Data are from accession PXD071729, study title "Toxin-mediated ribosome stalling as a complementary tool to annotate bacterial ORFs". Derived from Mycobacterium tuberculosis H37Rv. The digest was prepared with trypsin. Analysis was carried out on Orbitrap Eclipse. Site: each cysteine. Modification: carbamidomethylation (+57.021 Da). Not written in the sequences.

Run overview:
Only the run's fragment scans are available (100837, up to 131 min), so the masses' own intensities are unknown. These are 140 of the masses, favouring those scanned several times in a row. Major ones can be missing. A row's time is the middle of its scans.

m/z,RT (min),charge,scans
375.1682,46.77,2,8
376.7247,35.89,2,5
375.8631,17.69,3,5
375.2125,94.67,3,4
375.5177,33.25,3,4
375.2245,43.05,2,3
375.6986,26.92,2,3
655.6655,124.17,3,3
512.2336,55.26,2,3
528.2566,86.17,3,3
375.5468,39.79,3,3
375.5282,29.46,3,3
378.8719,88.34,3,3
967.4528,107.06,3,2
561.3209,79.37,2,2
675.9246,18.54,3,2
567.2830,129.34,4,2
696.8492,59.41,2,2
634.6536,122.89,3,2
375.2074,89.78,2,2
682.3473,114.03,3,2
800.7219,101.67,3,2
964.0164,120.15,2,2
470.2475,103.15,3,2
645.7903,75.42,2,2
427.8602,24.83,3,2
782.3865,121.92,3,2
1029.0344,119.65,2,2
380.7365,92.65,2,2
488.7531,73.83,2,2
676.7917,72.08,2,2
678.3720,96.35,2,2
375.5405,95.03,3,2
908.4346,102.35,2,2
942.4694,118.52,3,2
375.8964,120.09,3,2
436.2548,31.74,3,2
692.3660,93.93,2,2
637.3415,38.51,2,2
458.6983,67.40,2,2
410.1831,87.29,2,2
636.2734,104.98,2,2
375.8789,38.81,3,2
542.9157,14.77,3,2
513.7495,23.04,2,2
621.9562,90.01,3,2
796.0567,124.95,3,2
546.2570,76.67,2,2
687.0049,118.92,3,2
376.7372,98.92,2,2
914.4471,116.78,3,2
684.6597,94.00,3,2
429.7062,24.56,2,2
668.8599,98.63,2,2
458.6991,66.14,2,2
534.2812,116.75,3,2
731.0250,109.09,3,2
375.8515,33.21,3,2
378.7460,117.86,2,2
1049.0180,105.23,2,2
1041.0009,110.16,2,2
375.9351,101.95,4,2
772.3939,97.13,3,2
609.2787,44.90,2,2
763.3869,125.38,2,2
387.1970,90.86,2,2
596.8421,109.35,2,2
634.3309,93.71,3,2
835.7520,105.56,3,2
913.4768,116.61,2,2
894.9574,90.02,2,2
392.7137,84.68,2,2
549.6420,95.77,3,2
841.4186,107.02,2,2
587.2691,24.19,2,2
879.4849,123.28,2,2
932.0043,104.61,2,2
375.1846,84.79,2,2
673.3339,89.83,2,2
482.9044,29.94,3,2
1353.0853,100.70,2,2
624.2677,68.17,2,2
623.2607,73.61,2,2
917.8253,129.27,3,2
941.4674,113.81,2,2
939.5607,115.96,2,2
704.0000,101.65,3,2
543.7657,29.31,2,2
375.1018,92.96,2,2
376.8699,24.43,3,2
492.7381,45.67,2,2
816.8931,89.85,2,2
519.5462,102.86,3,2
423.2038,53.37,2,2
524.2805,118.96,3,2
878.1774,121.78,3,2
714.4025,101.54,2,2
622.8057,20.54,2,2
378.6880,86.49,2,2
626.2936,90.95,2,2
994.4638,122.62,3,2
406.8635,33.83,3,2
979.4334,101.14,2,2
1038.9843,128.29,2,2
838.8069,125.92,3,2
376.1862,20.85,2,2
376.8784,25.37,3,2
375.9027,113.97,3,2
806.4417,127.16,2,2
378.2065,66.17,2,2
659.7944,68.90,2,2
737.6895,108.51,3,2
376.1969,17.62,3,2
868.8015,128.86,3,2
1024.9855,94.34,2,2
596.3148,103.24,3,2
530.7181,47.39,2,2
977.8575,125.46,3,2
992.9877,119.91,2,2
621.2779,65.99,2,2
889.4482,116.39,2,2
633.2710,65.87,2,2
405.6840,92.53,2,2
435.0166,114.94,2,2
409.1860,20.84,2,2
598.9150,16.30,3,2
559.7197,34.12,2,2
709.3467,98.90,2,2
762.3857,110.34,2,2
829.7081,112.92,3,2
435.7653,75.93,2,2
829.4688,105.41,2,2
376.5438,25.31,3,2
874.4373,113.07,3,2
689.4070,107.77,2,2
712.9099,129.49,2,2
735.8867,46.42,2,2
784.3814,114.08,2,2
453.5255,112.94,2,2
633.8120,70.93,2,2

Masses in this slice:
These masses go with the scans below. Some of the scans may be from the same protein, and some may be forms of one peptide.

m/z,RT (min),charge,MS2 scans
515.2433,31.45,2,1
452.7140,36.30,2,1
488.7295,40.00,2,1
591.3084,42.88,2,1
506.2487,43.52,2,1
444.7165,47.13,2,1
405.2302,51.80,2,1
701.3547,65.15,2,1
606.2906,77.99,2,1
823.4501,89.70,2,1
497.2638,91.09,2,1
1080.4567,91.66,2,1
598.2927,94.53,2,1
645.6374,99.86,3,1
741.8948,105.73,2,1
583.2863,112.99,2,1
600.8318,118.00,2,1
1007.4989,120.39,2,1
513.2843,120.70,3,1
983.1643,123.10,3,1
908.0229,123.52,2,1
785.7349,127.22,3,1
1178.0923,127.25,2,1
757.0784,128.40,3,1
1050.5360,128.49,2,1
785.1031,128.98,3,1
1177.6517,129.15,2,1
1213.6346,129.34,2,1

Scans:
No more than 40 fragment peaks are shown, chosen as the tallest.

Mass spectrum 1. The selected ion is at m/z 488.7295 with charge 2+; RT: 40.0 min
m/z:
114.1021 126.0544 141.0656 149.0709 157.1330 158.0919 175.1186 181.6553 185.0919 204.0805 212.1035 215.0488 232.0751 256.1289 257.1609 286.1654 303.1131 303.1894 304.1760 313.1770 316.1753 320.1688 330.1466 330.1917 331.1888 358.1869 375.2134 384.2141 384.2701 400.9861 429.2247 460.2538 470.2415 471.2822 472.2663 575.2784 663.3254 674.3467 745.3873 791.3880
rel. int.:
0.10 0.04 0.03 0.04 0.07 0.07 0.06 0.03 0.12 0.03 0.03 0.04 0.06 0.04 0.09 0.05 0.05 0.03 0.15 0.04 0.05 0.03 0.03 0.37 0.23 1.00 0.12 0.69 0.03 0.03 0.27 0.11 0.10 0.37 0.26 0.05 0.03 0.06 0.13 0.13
Peak annotations:
y(1) +R 175.12
y(4) +IGD 460.25
y(5) +D 575.28
y(6) +V 674.35
y(7) +A 745.39
b(2) +AC 232.08
b(3) +A 303.11
y(1)-17 158.09
a(2) 204.08
Ranked matches:
1. ACAVDIGDR (strong)
Protein: Phenylalanine--tRNA ligase beta subunit (pheT, P9WFU1)

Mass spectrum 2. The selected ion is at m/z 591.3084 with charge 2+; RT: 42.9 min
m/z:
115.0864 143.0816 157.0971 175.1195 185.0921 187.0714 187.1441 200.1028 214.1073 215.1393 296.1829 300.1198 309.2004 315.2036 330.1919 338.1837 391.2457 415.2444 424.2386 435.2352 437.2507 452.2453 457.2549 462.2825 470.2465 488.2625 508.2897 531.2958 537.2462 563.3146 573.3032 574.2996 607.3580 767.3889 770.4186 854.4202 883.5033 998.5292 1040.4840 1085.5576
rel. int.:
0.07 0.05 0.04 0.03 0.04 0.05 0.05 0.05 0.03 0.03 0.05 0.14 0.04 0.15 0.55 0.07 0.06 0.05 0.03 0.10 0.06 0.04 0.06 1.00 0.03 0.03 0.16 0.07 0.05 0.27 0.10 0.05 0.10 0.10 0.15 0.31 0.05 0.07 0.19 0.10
Peak annotations: no ion series assigned
Ranked matches: unassigned
Several fragments fit a peptide of similar m/z: AAGESCVAVYR, charge 2, m/z 591.78; its peaks: b(2) 143.08, y(1) 175.12, b(3) 200.10, y(2) 338.18, y(3) 437.25, y(4) 508.29, y(5) 607.36, y(6) 767.39, y(7) 854.42, y(9) 1040.48

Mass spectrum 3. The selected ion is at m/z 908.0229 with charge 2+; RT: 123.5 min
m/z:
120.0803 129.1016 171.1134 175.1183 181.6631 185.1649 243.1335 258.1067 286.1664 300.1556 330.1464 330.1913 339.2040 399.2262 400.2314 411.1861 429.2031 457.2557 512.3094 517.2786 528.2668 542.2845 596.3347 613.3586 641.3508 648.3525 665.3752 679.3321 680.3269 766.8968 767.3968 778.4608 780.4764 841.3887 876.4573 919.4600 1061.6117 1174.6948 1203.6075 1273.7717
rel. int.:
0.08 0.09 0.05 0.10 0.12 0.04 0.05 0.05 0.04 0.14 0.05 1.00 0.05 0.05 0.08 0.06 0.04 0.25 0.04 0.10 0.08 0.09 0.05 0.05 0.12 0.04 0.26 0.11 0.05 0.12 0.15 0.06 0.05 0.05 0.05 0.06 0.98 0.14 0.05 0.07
Peak annotations:
y(1) +R 175.12
y(4) +PAG 400.23
y(7) +PPA 665.38
y(8) +L 778.46
y(11) +PSV 1061.61
y(12) +I 1174.69
y(13) +V 1273.77
b(2) +LE 243.13
b(3) +G 300.16
b(5) +LE 542.28
b(6) +V 641.35
y(7)-17 648.35
a(6) 613.36
internal GL 171.11
internal GLEV 399.23
Ranked matches:
1. LEGLEVIPSVLPPAPAGR (very strong)
Protein: Phenylalanine--tRNA ligase beta subunit (pheT, P9WFU1)

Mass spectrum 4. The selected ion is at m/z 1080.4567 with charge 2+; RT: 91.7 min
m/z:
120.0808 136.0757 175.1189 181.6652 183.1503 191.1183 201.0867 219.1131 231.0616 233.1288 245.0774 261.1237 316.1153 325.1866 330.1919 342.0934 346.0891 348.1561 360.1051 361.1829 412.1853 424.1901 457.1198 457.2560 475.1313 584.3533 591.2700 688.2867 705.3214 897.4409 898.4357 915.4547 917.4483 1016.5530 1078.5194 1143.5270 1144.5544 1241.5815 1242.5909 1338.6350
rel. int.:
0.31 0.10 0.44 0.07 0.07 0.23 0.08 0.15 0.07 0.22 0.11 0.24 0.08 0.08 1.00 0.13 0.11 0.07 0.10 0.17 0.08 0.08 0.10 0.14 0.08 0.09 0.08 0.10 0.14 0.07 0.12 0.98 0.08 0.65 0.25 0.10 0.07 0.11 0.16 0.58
Peak annotations:
y(1) +R 175.12
y(3) +AD 361.18
y(5) +TE 591.27
y(6) +N 705.32
y(8) +PI 915.45
y(9) +Y 1078.52
y(10) +Y 1241.58
y(11) +P 1338.64
b(2) +FA 219.11
b(3) +E 348.16
y(6)-17 688.29
y(8)-18 897.44
y(8)-17 898.44
a(2) 191.12
internal AE 201.09
internal DD 231.06
internal PY-28 233.13
internal ED 245.08
internal PY 261.12
internal AED 316.12
internal PIN 325.19
internal EDD-18 342.09
internal DDD 346.09
internal EDD 360.11
internal PYY 424.19
internal EDDD 475.13
immonium F 120.08
immonium Y 136.08
y(10) iso1 1242.59
Ranked matches:
1. FAEDDDEPYYPINTEADR (very strong)
Protein: UDP-galactopyranose mutase (glf, P9WIQ1)

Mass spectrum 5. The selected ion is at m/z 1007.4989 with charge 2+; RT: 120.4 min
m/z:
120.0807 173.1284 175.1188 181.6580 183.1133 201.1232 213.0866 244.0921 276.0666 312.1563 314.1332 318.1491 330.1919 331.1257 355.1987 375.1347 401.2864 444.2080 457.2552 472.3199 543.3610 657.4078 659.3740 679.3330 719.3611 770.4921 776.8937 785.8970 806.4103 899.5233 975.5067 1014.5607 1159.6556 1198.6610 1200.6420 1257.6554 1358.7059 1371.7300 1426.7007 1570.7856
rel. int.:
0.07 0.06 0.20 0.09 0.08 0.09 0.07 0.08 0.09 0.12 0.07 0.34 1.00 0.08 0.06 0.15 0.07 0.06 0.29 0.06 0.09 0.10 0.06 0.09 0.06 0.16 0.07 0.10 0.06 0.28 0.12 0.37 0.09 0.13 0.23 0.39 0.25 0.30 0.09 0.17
Peak annotations:
y(1) +R 175.12
y(3) +LL 401.29
y(4) +A 472.32
y(5) +A 543.36
y(6) +N 657.41
y(7) +L 770.49
y(8) +E 899.52
y(9) +D 1014.56
y(10) +W 1200.64
y(11) +G 1257.66
y(12) +T 1358.71
y(14) +PD 1570.79
y(14)^2 785.90
b(2) +LS 201.12
b(4) +EN 444.21
y(14)-18^2 776.89
b(2)-18 183.11
b(3)-18 312.16
a(2) 173.13
internal PD 213.09
internal EN 244.09
internal PDT 314.13
internal SEN 331.13
Ranked matches:
1. LSENPDTGWDELNAALLR (very strong)
Protein: Bifunctional glutamine synthetase adenylyltransferase/adenylyl-removing enzyme (glnE, P9WN27)

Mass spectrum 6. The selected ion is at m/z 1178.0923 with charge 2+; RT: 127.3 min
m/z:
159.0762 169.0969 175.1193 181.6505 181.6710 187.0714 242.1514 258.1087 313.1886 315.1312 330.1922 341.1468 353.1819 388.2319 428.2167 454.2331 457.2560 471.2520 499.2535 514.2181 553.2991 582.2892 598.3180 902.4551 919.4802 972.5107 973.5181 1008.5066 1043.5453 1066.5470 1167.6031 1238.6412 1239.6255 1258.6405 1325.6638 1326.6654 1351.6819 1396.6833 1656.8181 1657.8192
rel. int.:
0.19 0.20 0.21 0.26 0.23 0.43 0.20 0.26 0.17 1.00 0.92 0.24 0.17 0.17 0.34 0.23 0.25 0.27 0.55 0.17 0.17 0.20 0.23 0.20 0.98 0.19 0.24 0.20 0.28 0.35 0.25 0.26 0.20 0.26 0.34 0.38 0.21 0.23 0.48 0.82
Peak annotations:
y(1) +R 175.12
y(7) 919.48
y(8) +F 1066.55
y(9) +T 1167.60
y(10) +A 1238.64
y(11) +S 1325.66
y(12) +A 1396.68
y(14) +PY 1656.82
b(2) +GE 187.07
b(3) +Q 315.13
b(4) +L 428.22
b(5) +A 499.25
b(6) +V 598.32
y(7)-17 902.46
a(2) 159.08
internal QL 242.15
internal EQ 258.11
internal QLA 313.19
y(11) iso1 1326.67
y(14) iso1 1657.82
Ranked matches:
1. GEQLAVTPYASATFPWYQLGR (very strong)
Protein: Pyridoxine 5'-phosphate oxidase (pdxH, P9WIJ1)

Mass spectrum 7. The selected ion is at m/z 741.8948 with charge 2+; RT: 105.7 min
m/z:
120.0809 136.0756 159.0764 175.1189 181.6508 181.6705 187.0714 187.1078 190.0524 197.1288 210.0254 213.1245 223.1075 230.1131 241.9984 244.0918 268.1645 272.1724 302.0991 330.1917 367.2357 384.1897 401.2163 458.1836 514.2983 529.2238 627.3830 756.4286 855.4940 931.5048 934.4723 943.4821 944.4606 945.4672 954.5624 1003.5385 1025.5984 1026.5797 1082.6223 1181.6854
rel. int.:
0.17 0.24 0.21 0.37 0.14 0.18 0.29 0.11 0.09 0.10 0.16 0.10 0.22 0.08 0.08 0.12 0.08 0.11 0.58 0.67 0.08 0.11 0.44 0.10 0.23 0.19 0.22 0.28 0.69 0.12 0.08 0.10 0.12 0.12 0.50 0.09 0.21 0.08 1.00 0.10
Peak annotations:
y(1) +R 175.12
y(3) +PE 401.22
y(4) +L 514.30
y(5) +L 627.38
y(6) +E 756.43
y(7) +V 855.49
y(8) +V 954.56
y(9) +A 1025.60
y(10) +G 1082.62
y(11) +V 1181.69
b(2) +DA 187.07
b(3) +D 302.10
b(5) +VG 458.18
b(6) +A 529.22
y(3)-17 384.19
a(2) 159.08
Ranked matches:
1. DADVGAVVELLPER (very strong)
Protein: Putative diacyglycerol O-acyltransferase Rv3087 (Rv3087, P9WKB1)

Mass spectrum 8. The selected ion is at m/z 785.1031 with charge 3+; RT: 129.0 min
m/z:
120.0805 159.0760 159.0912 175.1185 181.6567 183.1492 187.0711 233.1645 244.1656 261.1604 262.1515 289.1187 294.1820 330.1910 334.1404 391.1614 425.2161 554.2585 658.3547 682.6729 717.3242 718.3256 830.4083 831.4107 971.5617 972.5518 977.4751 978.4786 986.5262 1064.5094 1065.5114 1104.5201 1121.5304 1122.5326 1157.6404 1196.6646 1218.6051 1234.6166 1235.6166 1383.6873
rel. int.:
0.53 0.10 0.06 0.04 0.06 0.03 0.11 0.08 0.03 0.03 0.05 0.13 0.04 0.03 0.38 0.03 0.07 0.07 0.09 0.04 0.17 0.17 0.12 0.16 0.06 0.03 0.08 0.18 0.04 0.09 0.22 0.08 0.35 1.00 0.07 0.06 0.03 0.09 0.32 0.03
Peak annotations:
y(1) +R 175.12
y(6) 658.35
y(9) +TVQ 986.53
y(11) +PL 1196.66
b(3) +VPP 294.18
b(10) 971.56
b(11) +W 1157.64
immonium W 159.09
Ranked matches:
1. VPPLPIEGPAWPLTVQPETGVR (strong)
Protein: Phenylalanine--tRNA ligase beta subunit (pheT, P9WFU1)
Apparently also in the isolation window: DAFLGSFLYEYSR, charge 2, m/z 784.38; its peaks: b(2) 187.07, y(2) 262.15, b(3) 334.14, y(3) 425.22, y(4) 554.26, y(5) 717.32, y(6) 830.41, y(7) 977.48, y(8) 1064.51, y(9) 1121.53, y(10) 1234.62

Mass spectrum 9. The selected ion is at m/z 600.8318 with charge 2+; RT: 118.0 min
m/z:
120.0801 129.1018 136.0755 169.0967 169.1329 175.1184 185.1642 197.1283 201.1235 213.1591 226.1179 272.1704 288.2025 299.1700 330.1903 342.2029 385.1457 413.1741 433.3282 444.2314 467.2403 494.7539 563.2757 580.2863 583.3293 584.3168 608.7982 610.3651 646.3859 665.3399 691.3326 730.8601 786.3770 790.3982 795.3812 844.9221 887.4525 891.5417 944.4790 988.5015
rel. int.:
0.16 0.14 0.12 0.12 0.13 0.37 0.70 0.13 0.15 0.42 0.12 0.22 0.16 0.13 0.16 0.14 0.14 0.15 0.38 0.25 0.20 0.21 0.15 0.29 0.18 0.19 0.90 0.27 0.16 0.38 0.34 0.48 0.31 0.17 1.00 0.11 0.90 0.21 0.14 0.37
Peak annotations:
y(1) +R 175.12
y(4) +WAM 563.28
y(5) +Q 691.33
y(6) +V 790.40
y(7) +P 887.45
y(7)^2 444.23
y(8) +T 988.50
y(8)^2 494.75
b(2) +LV 213.16
a(2) 185.16
Ranked matches:
1. LVTPVQWAMR (very strong)
Protein: Putative cytochrome P450 136 (cyp136, P9WPM7)

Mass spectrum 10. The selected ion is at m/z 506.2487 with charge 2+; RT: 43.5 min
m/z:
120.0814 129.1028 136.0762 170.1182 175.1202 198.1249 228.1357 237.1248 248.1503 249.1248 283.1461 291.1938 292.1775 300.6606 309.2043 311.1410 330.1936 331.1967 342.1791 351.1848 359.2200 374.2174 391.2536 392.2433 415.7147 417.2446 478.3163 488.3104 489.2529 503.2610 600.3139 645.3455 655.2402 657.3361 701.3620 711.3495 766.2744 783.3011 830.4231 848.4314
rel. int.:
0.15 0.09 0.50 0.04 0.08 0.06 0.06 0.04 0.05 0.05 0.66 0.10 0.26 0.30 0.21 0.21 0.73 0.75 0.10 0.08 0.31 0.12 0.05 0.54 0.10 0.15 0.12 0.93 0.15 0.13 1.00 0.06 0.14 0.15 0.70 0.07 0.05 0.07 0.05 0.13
Peak annotations:
y(1) +R 175.12
y(3) +QA 374.22
y(4) +E 503.26
y(5) +P 600.31
y(5)^2 300.66
y(6) +T 701.36
y(6)^2 351.18
y(7) +F 848.43
b(2) +YF 311.14
y(6)-18^2 342.18
y(7)-18 830.42
y(7)-18^2 415.71
a(2) 283.15
internal FT 249.12
immonium F 120.08
immonium Y 136.08
Ranked matches:
1. YFTPEQAR (very strong)
Protein: UDP-galactopyranose mutase (glf, P9WIQ1)

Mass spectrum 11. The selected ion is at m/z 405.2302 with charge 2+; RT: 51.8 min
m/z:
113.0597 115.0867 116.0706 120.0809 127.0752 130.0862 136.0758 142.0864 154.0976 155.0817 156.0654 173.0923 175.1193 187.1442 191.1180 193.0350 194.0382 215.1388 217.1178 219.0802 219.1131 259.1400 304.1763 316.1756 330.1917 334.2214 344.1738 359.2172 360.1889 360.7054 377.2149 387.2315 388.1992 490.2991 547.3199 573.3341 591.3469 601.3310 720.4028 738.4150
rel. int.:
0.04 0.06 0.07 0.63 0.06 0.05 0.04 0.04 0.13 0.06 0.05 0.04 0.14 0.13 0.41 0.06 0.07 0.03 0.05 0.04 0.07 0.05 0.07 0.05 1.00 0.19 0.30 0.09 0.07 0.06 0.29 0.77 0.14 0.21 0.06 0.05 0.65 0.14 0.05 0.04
Peak annotations:
y(1) +R 175.12
y(3) +TT 377.21
y(4) +I 490.30
y(5) +T 591.35
y(6) +F 738.42
b(2) +AF 219.11
y(2)-17 259.14
y(3)-17 360.19
y(5)-18 573.33
y(6)-18 720.40
y(6)-18^2 360.71
a(2) 191.12
internal TI-28 187.14
internal TI 215.14
immonium F 120.08
Ranked matches:
1. AFTITTR (very strong)
Protein: Putative cytochrome P450 136 (cyp136, P9WPM7)

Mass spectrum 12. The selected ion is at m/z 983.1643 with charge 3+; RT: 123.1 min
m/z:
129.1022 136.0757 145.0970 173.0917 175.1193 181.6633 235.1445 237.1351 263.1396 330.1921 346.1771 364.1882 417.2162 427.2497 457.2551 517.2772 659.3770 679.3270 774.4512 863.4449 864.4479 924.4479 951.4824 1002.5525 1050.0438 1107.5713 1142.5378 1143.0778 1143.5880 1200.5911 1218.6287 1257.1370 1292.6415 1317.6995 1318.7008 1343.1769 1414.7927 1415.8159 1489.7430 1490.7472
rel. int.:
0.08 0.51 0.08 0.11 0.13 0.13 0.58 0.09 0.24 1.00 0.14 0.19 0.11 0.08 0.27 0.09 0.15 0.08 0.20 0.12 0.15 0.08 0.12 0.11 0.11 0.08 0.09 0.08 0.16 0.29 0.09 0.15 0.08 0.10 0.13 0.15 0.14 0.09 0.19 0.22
Peak annotations:
y(1) +R 175.12
y(7) 774.45
y(9) +LD 1002.55
y(11) +TD 1218.63
y(12) +V 1317.70
y(14) +GD 1489.74
y(16)^2 +HV 863.44
b(2) +YV 263.14
b(3) +T 364.19
b(23)^2 1200.59
b(3)-18 346.18
b(4)-18 417.22
a(2) 235.14
internal TA-28 145.10
internal TA 173.09
internal VH 237.14
immonium Y 136.08
y(12) iso1 1318.70
y(14) iso1 1490.75
Ranked matches:
1. YVTAIDADTATVHVGDVTDLDVQTLTGR isolated at M+1 (strong)
Protein: tRNA-specific 2-thiouridylase MnmA (mnmA, P9WJS5)

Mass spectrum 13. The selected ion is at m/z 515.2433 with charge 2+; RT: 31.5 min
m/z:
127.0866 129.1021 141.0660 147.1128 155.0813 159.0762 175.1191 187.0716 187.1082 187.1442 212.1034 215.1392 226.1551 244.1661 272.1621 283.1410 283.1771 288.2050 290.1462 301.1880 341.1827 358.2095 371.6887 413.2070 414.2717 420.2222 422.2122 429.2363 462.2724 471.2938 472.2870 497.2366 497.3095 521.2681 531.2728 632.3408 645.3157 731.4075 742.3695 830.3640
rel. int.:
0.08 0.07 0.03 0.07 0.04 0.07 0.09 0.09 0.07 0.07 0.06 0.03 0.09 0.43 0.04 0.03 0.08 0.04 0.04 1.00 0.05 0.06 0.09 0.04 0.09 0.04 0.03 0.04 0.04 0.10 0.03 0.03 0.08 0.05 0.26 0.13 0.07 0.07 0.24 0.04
Peak annotations:
y(1) +R 175.12
y(4) +PCV 531.27
y(5) +N 645.32
y(6) +P 742.37
y(6)^2 371.69
y(7)^2 +T 422.21
b(2) +GE 187.07
y(7)-18^2 413.21
a(2) 159.08
Ranked matches:
1. GETPNPCVR (very strong)
Protein: tRNA-specific 2-thiouridylase MnmA (mnmA, P9WJS5)

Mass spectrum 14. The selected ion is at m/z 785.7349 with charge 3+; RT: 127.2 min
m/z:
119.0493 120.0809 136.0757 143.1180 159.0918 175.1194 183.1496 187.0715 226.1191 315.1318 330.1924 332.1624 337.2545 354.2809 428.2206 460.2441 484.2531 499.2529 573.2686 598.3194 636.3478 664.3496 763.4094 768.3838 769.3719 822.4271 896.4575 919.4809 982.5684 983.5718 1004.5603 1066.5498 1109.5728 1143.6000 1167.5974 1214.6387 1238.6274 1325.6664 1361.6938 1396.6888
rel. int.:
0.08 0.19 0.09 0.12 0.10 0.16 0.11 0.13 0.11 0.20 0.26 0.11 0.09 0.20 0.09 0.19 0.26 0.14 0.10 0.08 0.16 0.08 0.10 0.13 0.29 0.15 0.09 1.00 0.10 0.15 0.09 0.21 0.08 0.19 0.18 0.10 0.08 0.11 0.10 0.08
The same neutral mass as scan 6, in a different charge state and at about the same time. Recurring here: that scan's b(5), b(6), y(1), y(7), y(8), y(9), y(10) and y(11).
Peak annotations:
y(1) +R 175.12
y(5) 636.35
y(6) +W 822.43
y(7) +P 919.48
y(7)^2 460.24
y(8) +F 1066.55
y(9) +T 1167.60
y(10) +A 1238.63
y(11) +S 1325.67
b(2) +GE 187.07
b(3) +Q 315.13
b(5) +LA 499.25
b(6) +V 598.32
internal PYA 332.16
immonium F 120.08
immonium Y 136.08
immonium W 159.09
Ranked matches:
1. GEQLAVTPYASATFPWYQLGR (very strong)
Protein: Pyridoxine 5'-phosphate oxidase (pdxH, P9WIJ1)

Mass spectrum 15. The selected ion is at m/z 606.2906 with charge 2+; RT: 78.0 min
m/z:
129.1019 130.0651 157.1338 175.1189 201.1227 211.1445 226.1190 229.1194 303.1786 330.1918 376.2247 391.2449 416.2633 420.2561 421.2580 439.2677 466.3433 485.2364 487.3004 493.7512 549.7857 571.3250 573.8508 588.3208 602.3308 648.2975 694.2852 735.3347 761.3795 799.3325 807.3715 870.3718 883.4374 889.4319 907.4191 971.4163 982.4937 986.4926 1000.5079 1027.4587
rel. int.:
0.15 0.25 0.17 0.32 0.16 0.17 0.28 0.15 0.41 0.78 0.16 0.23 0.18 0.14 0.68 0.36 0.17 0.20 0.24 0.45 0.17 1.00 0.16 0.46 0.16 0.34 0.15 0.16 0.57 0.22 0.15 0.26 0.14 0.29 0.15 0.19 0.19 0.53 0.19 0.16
Peak annotations:
y(1) +R 175.12
y(5) 694.29
y(6) +L 807.37
y(8) +GY 1027.46
a(2) 157.13
Ranked matches:
1. LAGYLEQM(+15.99)DR (strong)
Protein: Putative cytochrome P450 136 (cyp136, P9WPM7)

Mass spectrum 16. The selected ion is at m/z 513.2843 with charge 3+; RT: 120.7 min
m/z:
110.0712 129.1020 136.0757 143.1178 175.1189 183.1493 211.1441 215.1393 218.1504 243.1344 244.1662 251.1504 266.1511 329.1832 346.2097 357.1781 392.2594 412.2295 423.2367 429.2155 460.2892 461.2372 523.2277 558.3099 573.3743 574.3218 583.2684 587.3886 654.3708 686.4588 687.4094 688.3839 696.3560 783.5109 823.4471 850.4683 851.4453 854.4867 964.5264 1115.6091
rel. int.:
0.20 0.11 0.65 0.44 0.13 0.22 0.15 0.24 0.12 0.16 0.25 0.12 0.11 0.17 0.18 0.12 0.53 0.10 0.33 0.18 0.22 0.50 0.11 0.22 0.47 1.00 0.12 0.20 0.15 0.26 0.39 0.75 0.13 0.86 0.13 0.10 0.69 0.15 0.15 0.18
Peak annotations:
y(2) +AK 218.15
y(3) +Q 346.21
y(4) +D 461.24
y(5) +L 574.32
y(6) +L 687.41
y(7) +Y 850.47
y(10) +PPA 1115.61
y(10)^2 558.31
b(4) 423.24
b(7) +PPA 688.38
b(8) +Y 851.45
b(9) +L 964.53
y(1)-18 129.10
y(3)-17 329.18
a(8) 823.45
internal TI 215.14
internal IH 251.15
internal PPA 266.15
internal LDQ 357.18
internal PPAY 429.22
immonium H 110.07
immonium Y 136.08
Ranked matches:
1. ATIHPPAYLLDQAK (very strong)
Protein: Putative cytochrome P450 136 (cyp136, P9WPM7)
Apparently also in the isolation window: IEPLLATLR, charge 2, m/z 513.32; its peaks: y(1) 175.12, b(2) 243.13, y(4) 460.29, y(5) 573.37, y(6) 686.46, y(7) 783.51

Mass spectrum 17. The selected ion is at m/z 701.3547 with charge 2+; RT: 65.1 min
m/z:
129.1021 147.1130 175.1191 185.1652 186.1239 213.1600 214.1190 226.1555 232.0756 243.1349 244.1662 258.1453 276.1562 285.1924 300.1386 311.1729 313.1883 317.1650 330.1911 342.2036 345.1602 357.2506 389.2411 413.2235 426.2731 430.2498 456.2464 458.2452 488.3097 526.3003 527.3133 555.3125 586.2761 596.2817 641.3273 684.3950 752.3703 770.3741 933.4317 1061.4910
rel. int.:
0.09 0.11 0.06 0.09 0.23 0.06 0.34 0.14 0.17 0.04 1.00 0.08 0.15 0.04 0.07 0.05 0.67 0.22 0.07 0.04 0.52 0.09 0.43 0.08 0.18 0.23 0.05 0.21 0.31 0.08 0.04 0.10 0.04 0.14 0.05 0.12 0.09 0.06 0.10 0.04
Peak annotations:
y(1) +K 147.11
y(2) +P 244.17
y(6) 526.30
y(7) +D 641.33
y(8) +E 770.37
y(10) +QY 1061.49
b(2) +VI 213.16
b(8) 933.43
y(1)-18 129.10
y(2)-18 226.16
y(11)-18^2 586.28
a(2) 185.17
Ranked matches:
1. VIQQYEDGPAGPK (very strong)
Protein: Bifunctional glutamine synthetase adenylyltransferase/adenylyl-removing enzyme (glnE, P9WN27)

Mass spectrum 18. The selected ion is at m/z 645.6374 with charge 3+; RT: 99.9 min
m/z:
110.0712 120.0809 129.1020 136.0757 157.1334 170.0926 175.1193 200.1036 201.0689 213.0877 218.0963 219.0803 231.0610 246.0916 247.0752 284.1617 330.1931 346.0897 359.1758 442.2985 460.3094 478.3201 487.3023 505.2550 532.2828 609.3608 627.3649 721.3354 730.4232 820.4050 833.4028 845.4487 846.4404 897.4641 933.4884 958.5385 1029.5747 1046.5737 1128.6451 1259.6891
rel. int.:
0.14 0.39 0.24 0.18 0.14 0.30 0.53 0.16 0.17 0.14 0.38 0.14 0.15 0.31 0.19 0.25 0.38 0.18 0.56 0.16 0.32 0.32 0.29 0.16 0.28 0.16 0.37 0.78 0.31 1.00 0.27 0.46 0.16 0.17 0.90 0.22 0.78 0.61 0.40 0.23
Peak annotations:
y(1) +R 175.12
y(4) +QLA 487.30
y(6) +KD 730.42
y(7) +D 845.45
y(8) +I 958.54
y(9) +A 1029.57
y(10) +V 1128.65
y(11) +M 1259.69
b(2) +MD 247.08
a(2) 219.08
internal DDD 346.09
Ranked matches:
1. MDDDAQMVAIDKDQLAR (very strong)
Protein: Pyridoxine 5'-phosphate oxidase (pdxH, P9WIJ1)
Apparently also in the isolation window: NMLLVSECVAR, charge 2, m/z 646.33; its peaks: b(2) 246.09, b(3) 359.18, y(4) 505.26, y(6) 721.34, y(7) 820.41, y(8) 933.49, y(9) 1046.57

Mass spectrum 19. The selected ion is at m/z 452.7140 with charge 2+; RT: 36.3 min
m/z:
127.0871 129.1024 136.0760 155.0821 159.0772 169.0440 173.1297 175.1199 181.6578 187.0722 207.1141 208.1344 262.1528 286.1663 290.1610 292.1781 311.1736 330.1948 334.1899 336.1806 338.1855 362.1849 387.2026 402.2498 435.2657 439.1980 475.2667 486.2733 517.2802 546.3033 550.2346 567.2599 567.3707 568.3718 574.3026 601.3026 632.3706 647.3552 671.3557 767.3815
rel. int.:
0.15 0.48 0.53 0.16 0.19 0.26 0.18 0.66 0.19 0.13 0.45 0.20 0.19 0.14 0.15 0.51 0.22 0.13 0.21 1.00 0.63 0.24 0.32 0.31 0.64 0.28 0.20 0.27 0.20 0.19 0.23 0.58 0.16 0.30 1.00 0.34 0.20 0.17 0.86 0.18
Peak annotations:
y(1) +R 175.12
y(3) +PD 387.20
y(4) +V 486.27
y(5) +D 601.30
Ranked matches:
1. M(+15.99)GVDVPDR (strong)
Protein: Phenylalanine--tRNA ligase beta subunit (pheT, P9WFU1)

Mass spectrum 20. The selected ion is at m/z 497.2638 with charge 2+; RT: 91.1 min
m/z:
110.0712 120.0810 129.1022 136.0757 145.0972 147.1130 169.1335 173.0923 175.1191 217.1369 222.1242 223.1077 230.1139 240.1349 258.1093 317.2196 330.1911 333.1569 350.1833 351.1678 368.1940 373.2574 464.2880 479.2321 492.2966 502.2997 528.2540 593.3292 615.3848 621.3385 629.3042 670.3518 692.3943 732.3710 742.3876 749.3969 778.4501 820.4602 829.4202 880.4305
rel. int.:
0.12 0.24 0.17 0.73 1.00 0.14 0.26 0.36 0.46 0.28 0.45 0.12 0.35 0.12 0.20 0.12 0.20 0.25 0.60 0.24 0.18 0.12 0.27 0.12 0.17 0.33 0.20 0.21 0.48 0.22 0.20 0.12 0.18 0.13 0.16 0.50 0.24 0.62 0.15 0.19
Peak annotations:
y(1) +R 175.12
y(4) +AFV 492.30
y(5) +E 621.34
y(6) +Q 749.40
y(7) +M 880.43
y(6)-17 732.37
a(2) 217.14
immonium F 120.08
Ranked matches:
1. IMQEAFVR (very strong)
Protein: Putative cytochrome P450 136 (cyp136, P9WPM7)
Apparently also in the isolation window: TAGAVEFGIK, charge 2, m/z 496.78; its peaks: y(1) 147.11, b(2) 173.09, b(3) 230.11, y(3) 317.22, y(4) 464.29, y(5) 593.33, y(8) 820.46

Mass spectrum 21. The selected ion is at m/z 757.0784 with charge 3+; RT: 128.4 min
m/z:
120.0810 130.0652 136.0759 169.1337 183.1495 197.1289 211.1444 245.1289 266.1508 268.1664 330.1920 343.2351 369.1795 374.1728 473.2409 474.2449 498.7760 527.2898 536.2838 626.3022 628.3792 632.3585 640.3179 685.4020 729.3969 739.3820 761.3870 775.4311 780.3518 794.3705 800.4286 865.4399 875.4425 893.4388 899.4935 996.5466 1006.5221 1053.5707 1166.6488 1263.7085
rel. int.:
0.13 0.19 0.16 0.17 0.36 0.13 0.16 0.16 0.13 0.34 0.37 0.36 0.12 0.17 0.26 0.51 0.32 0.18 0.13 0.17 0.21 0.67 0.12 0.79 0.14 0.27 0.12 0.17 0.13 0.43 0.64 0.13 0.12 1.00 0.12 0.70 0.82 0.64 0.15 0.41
Peak annotations:
y(6) 628.38
y(7) +G 685.40
y(8) +D 800.43
y(9) +V 899.49
y(10) +P 996.55
y(10)^2 498.78
y(11) +G 1053.57
y(11)^2 527.29
y(12) +L 1166.65
y(13) +P 1263.71
y(13)^2 632.36
b(5) 536.28
b(7) +EE 794.37
b(8) +V 893.44
b(9) +I 1006.52
a(8) 865.44
internal PV-28 169.13
internal IP-28 183.15
internal PV 197.13
internal IP 211.14
internal PLG 268.17
internal GPVD 369.18
Ranked matches:
1. IGHEVEEVIPLGPVDGPVTVGR (very strong)
Protein: Phenylalanine--tRNA ligase beta subunit (pheT, P9WFU1)

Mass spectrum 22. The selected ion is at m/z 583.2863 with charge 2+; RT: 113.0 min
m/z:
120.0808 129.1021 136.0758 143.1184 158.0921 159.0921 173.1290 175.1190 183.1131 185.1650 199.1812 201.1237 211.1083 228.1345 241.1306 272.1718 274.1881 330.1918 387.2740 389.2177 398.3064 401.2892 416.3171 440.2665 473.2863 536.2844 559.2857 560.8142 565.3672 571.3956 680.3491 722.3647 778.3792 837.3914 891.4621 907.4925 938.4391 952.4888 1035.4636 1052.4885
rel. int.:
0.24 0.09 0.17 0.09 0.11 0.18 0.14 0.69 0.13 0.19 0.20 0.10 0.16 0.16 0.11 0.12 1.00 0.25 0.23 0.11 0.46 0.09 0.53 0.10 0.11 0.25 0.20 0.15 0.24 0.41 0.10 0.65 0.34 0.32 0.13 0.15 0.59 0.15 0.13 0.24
Peak annotations:
y(1) +R 175.12
y(2) +V 274.19
y(3) +D 389.22
y(4) +F 536.28
y(5) +W 722.36
y(6) +D 837.39
y(7) +T 938.44
y(8) +N 1052.49
b(2) +LN 228.13
y(1)-17 158.09
y(8)-17 1035.46
b(2)-17 211.11
immonium F 120.08
immonium W 159.09
Ranked matches:
1. LNTDWFDVR (very strong)
Protein: UDP-galactopyranose mutase (glf, P9WIQ1)
Apparently also in the isolation window: TREYIDIVR, charge 2, m/z 582.82; its peaks: y(3) 387.27, b(6) 778.38, b(7) 891.46, y(7) 907.49

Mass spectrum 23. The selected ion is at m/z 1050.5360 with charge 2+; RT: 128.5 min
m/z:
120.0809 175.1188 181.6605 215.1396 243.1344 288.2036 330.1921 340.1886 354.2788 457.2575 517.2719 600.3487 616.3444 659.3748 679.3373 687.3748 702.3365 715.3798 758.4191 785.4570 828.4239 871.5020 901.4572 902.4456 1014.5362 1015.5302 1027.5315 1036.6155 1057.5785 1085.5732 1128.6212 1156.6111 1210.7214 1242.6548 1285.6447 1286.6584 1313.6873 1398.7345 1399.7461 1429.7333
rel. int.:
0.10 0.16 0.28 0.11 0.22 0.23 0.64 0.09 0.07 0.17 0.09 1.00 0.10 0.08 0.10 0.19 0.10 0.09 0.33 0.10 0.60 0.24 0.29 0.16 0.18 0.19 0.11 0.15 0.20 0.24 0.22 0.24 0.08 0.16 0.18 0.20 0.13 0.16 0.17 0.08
Peak annotations:
y(1) +R 175.12
y(6) 600.35
y(7) +D 715.38
y(8) +W 901.46
y(9) +I 1014.54
y(10) +A 1085.57
y(11) +A 1156.61
y(12) +E 1285.64
y(13) +L 1398.73
b(7) 702.34
y(12) iso1 1286.66
y(13) iso1 1399.75
Ranked matches:
1. ADSTDVLLEAAIWDPAAVSR (strong)
Protein: Phenylalanine--tRNA ligase beta subunit (pheT, P9WFU1)
Apparently also in the isolation window: LELTESDANAWIAAVNDLR, charge 2, m/z 1051.03; its peaks: b(2) 243.13, y(2) 288.20, y(4) 517.27, y(5) 616.34, y(6) 687.37, y(7) 758.42, y(8) 871.50, y(9) 1057.58, y(10) 1128.62, y(11) 1242.65, y(12) 1313.69

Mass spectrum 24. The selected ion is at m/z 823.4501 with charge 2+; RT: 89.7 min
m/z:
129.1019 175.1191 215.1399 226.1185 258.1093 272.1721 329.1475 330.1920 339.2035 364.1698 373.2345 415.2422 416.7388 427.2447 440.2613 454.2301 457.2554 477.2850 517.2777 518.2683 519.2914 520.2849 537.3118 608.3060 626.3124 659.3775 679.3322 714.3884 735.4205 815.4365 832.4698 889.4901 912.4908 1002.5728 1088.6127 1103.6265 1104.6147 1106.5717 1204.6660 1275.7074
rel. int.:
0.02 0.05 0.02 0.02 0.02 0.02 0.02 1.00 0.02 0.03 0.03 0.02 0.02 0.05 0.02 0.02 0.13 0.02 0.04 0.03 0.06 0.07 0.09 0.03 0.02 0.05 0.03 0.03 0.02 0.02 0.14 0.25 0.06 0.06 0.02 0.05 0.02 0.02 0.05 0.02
Peak annotations:
y(1) +R 175.12
y(4) +PPA 440.26
y(5) +P 537.31
y(7) +PT 735.42
y(8) +P 832.47
y(8)^2 416.74
y(9) +G 889.49
y(10) +I 1002.57
y(11) +T 1103.63
y(12) +T 1204.67
y(13) +A 1275.71
y(5)-17 520.28
y(8)-17 815.44
b(7)-18 626.31
Ranked matches:
1. AALDATTIGPPTPPPAR (very strong)
Protein: Probable conserved lipoprotein LppY (lppY, O53246)

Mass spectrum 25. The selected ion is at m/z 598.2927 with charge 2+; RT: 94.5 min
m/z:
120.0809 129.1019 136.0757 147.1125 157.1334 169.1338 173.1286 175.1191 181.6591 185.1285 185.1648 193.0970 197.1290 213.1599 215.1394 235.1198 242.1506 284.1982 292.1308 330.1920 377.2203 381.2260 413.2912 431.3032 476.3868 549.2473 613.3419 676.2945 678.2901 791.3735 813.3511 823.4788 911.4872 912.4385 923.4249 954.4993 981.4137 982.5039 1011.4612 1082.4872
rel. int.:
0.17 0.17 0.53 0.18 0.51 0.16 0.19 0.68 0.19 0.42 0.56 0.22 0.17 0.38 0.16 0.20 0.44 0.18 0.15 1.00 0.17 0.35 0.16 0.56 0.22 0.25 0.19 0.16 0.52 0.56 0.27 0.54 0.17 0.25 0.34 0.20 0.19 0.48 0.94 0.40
Relative to scan 15, the neutral mass is about 16.00 Da lighter. Shared peaks include that scan's y(1). Shifted by that mass: scan 15's y(5) to 678.29, y(6) to 791.37, y(8) to 1011.46.
Peak annotations:
y(1) +R 175.12
y(4) +QMD 549.25
y(5) +E 678.29
y(6) +L 791.37
y(8) +GY 1011.46
y(9) +A 1082.49
b(2) +LA 185.13
b(3) +G 242.15
a(2) 157.13
internal AGY 292.13
immonium Y 136.08
Ranked matches:
1. LAGYLEQMDR (very strong)
Protein: Putative cytochrome P450 136 (cyp136, P9WPM7)

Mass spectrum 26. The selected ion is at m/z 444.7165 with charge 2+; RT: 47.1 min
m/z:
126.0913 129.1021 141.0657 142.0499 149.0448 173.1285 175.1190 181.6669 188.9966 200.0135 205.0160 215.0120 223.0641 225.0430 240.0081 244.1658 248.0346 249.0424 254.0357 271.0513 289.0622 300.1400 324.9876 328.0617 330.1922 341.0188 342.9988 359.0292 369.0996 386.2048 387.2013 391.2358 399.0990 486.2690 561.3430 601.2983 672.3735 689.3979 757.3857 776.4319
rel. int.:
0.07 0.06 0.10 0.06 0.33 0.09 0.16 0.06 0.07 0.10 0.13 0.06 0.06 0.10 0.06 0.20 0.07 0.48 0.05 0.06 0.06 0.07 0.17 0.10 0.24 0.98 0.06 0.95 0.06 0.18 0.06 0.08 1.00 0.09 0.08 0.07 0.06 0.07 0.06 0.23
Against scan 19, the neutral mass is about 16.00 Da lighter. The peaks in common include that scan's y(1), y(3), y(4) and y(5).
Peak annotations:
y(1) +R 175.12
y(3) +PD 387.20
y(4) +V 486.27
y(5) +D 601.30
y(7) +GV 757.39
Ranked matches:
1. MGVDVPDR (strong)
Protein: Phenylalanine--tRNA ligase beta subunit (pheT, P9WFU1)

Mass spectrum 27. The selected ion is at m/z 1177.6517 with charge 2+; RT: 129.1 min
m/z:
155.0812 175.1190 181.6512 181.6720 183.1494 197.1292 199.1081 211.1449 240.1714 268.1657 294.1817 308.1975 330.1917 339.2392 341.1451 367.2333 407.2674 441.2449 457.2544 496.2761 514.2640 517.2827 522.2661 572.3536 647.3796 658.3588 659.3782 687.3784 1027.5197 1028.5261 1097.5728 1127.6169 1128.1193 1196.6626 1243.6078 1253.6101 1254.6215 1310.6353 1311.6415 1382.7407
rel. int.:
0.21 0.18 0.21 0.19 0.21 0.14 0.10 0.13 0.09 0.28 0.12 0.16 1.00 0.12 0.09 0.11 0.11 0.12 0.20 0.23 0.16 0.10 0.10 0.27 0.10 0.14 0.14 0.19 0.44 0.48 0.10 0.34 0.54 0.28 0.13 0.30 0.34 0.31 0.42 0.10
Peak annotations:
y(1) +R 175.12
y(6) 658.36
y(11) 1196.66
y(12) +W 1382.74
y(21)^2 1127.62
b(2) +VP 197.13
b(3) +P 294.18
b(4) +L 407.27
y(21)^2 iso1 1128.12
Ranked matches:
1. VPPLPIEGPAWPLTVQPETGVR isolated at M+1 (strong)
Protein: Phenylalanine--tRNA ligase beta subunit (pheT, P9WFU1)

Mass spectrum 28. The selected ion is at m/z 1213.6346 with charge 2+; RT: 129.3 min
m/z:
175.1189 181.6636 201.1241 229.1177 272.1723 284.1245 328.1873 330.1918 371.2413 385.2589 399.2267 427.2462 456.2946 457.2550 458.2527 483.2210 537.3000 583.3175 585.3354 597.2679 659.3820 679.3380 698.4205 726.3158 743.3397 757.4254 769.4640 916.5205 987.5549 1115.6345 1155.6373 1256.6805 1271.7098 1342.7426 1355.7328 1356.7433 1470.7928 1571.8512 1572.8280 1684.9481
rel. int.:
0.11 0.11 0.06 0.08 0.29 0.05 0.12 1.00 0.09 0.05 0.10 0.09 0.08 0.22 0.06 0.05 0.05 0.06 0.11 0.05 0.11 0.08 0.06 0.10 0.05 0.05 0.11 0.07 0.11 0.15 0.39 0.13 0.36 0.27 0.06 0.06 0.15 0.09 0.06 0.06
Peak annotations:
y(1) +R 175.12
y(10) 1155.64
y(11) +T 1256.68
y(12) +V 1355.73
y(13) +D 1470.79
b(2) +EV 229.12
b(3) +V 328.19
b(4) +A 399.23
b(6)-18 537.30
a(2) 201.12
internal PGE 284.12
y(12) iso1 1356.74
Ranked matches:
1. EVVAVGASGWDVTPGELEQTLLR (strong)
Protein: Phenylalanine--tRNA ligase beta subunit (pheT, P9WFU1)
Apparently also in the isolation window: NADNSIGALTQAGVQAFALEAIPR, charge 2, m/z 1214.14; its peaks: y(2) 272.17, y(3) 385.26, y(4) 456.29, y(5) 585.34, y(6) 698.42, y(8) 916.52, y(12) 1271.71, y(13) 1342.74, y(15) 1571.85, y(16) 1684.95

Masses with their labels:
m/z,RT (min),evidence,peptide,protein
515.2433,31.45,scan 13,GETPNPCVR,mnmA
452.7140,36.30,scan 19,M(+15.99)GVDVPDR,pheT
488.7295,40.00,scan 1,ACAVDIGDR,pheT
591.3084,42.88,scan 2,unknown,-
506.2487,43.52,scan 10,YFTPEQAR,glf
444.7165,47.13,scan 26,MGVDVPDR,pheT
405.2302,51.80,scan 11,AFTITTR,cyp136
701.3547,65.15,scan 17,VIQQYEDGPAGPK,glnE
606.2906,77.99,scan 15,LAGYLEQM(+15.99)DR,cyp136
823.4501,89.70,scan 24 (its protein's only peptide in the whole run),AALDATTIGPPTPPPAR,lppY (rests on one peptide)
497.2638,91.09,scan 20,IMQEAFVR,cyp136
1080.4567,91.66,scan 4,FAEDDDEPYYPINTEADR,glf
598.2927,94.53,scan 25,LAGYLEQMDR,cyp136
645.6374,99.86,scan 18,MDDDAQMVAIDKDQLAR,pdxH
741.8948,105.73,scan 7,DADVGAVVELLPER,Rv3087
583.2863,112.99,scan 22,LNTDWFDVR,glf
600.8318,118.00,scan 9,LVTPVQWAMR,cyp136
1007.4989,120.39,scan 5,LSENPDTGWDELNAALLR,glnE
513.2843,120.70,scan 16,ATIHPPAYLLDQAK,cyp136
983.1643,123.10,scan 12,YVTAIDADTATVHVGDVTDLDVQTLTGR isolated at M+1,mnmA
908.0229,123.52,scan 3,LEGLEVIPSVLPPAPAGR,pheT
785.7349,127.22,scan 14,GEQLAVTPYASATFPWYQLGR,pdxH
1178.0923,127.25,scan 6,GEQLAVTPYASATFPWYQLGR,pdxH
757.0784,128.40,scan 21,IGHEVEEVIPLGPVDGPVTVGR,pheT
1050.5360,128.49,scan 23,ADSTDVLLEAAIWDPAAVSR,pheT
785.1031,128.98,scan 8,VPPLPIEGPAWPLTVQPETGVR,pheT
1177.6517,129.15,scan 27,VPPLPIEGPAWPLTVQPETGVR isolated at M+1,pheT
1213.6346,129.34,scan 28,EVVAVGASGWDVTPGELEQTLLR,pheT

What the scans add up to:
- Scans 1, 3, 8, 19, 21, 23, 26, 27 and 28: 7 peptides of Phenylalanine--tRNA ligase beta subunit (pheT, P9WFU1). These scans cover residues 10-54, 70-78, 203-224, 336-355, 421-428 and 481-498 of its 831 residues.
- Scans 4, 10 and 22: 3 peptides of UDP-galactopyranose mutase (glf, P9WIQ1). These scans cover residues 116-123, 221-229 and 319-336 of its 399 residues.
- Scans 5 and 17: 2 peptides of Bifunctional glutamine synthetase adenylyltransferase/adenylyl-removing enzyme (glnE, P9WN27). These scans cover residues 66-83 and 611-623 of its 994 residues.
- Scans 6, 14 and 18: 2 peptides of Pyridoxine 5'-phosphate oxidase (pdxH, P9WIJ1). These scans cover residues 1-17 and 99-119 of its 224 residues.
- Scans 9, 11, 15, 16, 20 and 25: 5 peptides of Putative cytochrome P450 136 (cyp136, P9WPM7). These scans cover residues 2-15, 151-158, 161-170, 223-229 and 362-371 of its 492 residues.
- Scans 12 and 13: 2 peptides of tRNA-specific 2-thiouridylase MnmA (mnmA, P9WJS5). These scans cover residues 92-100 and 253-280 of its 367 residues.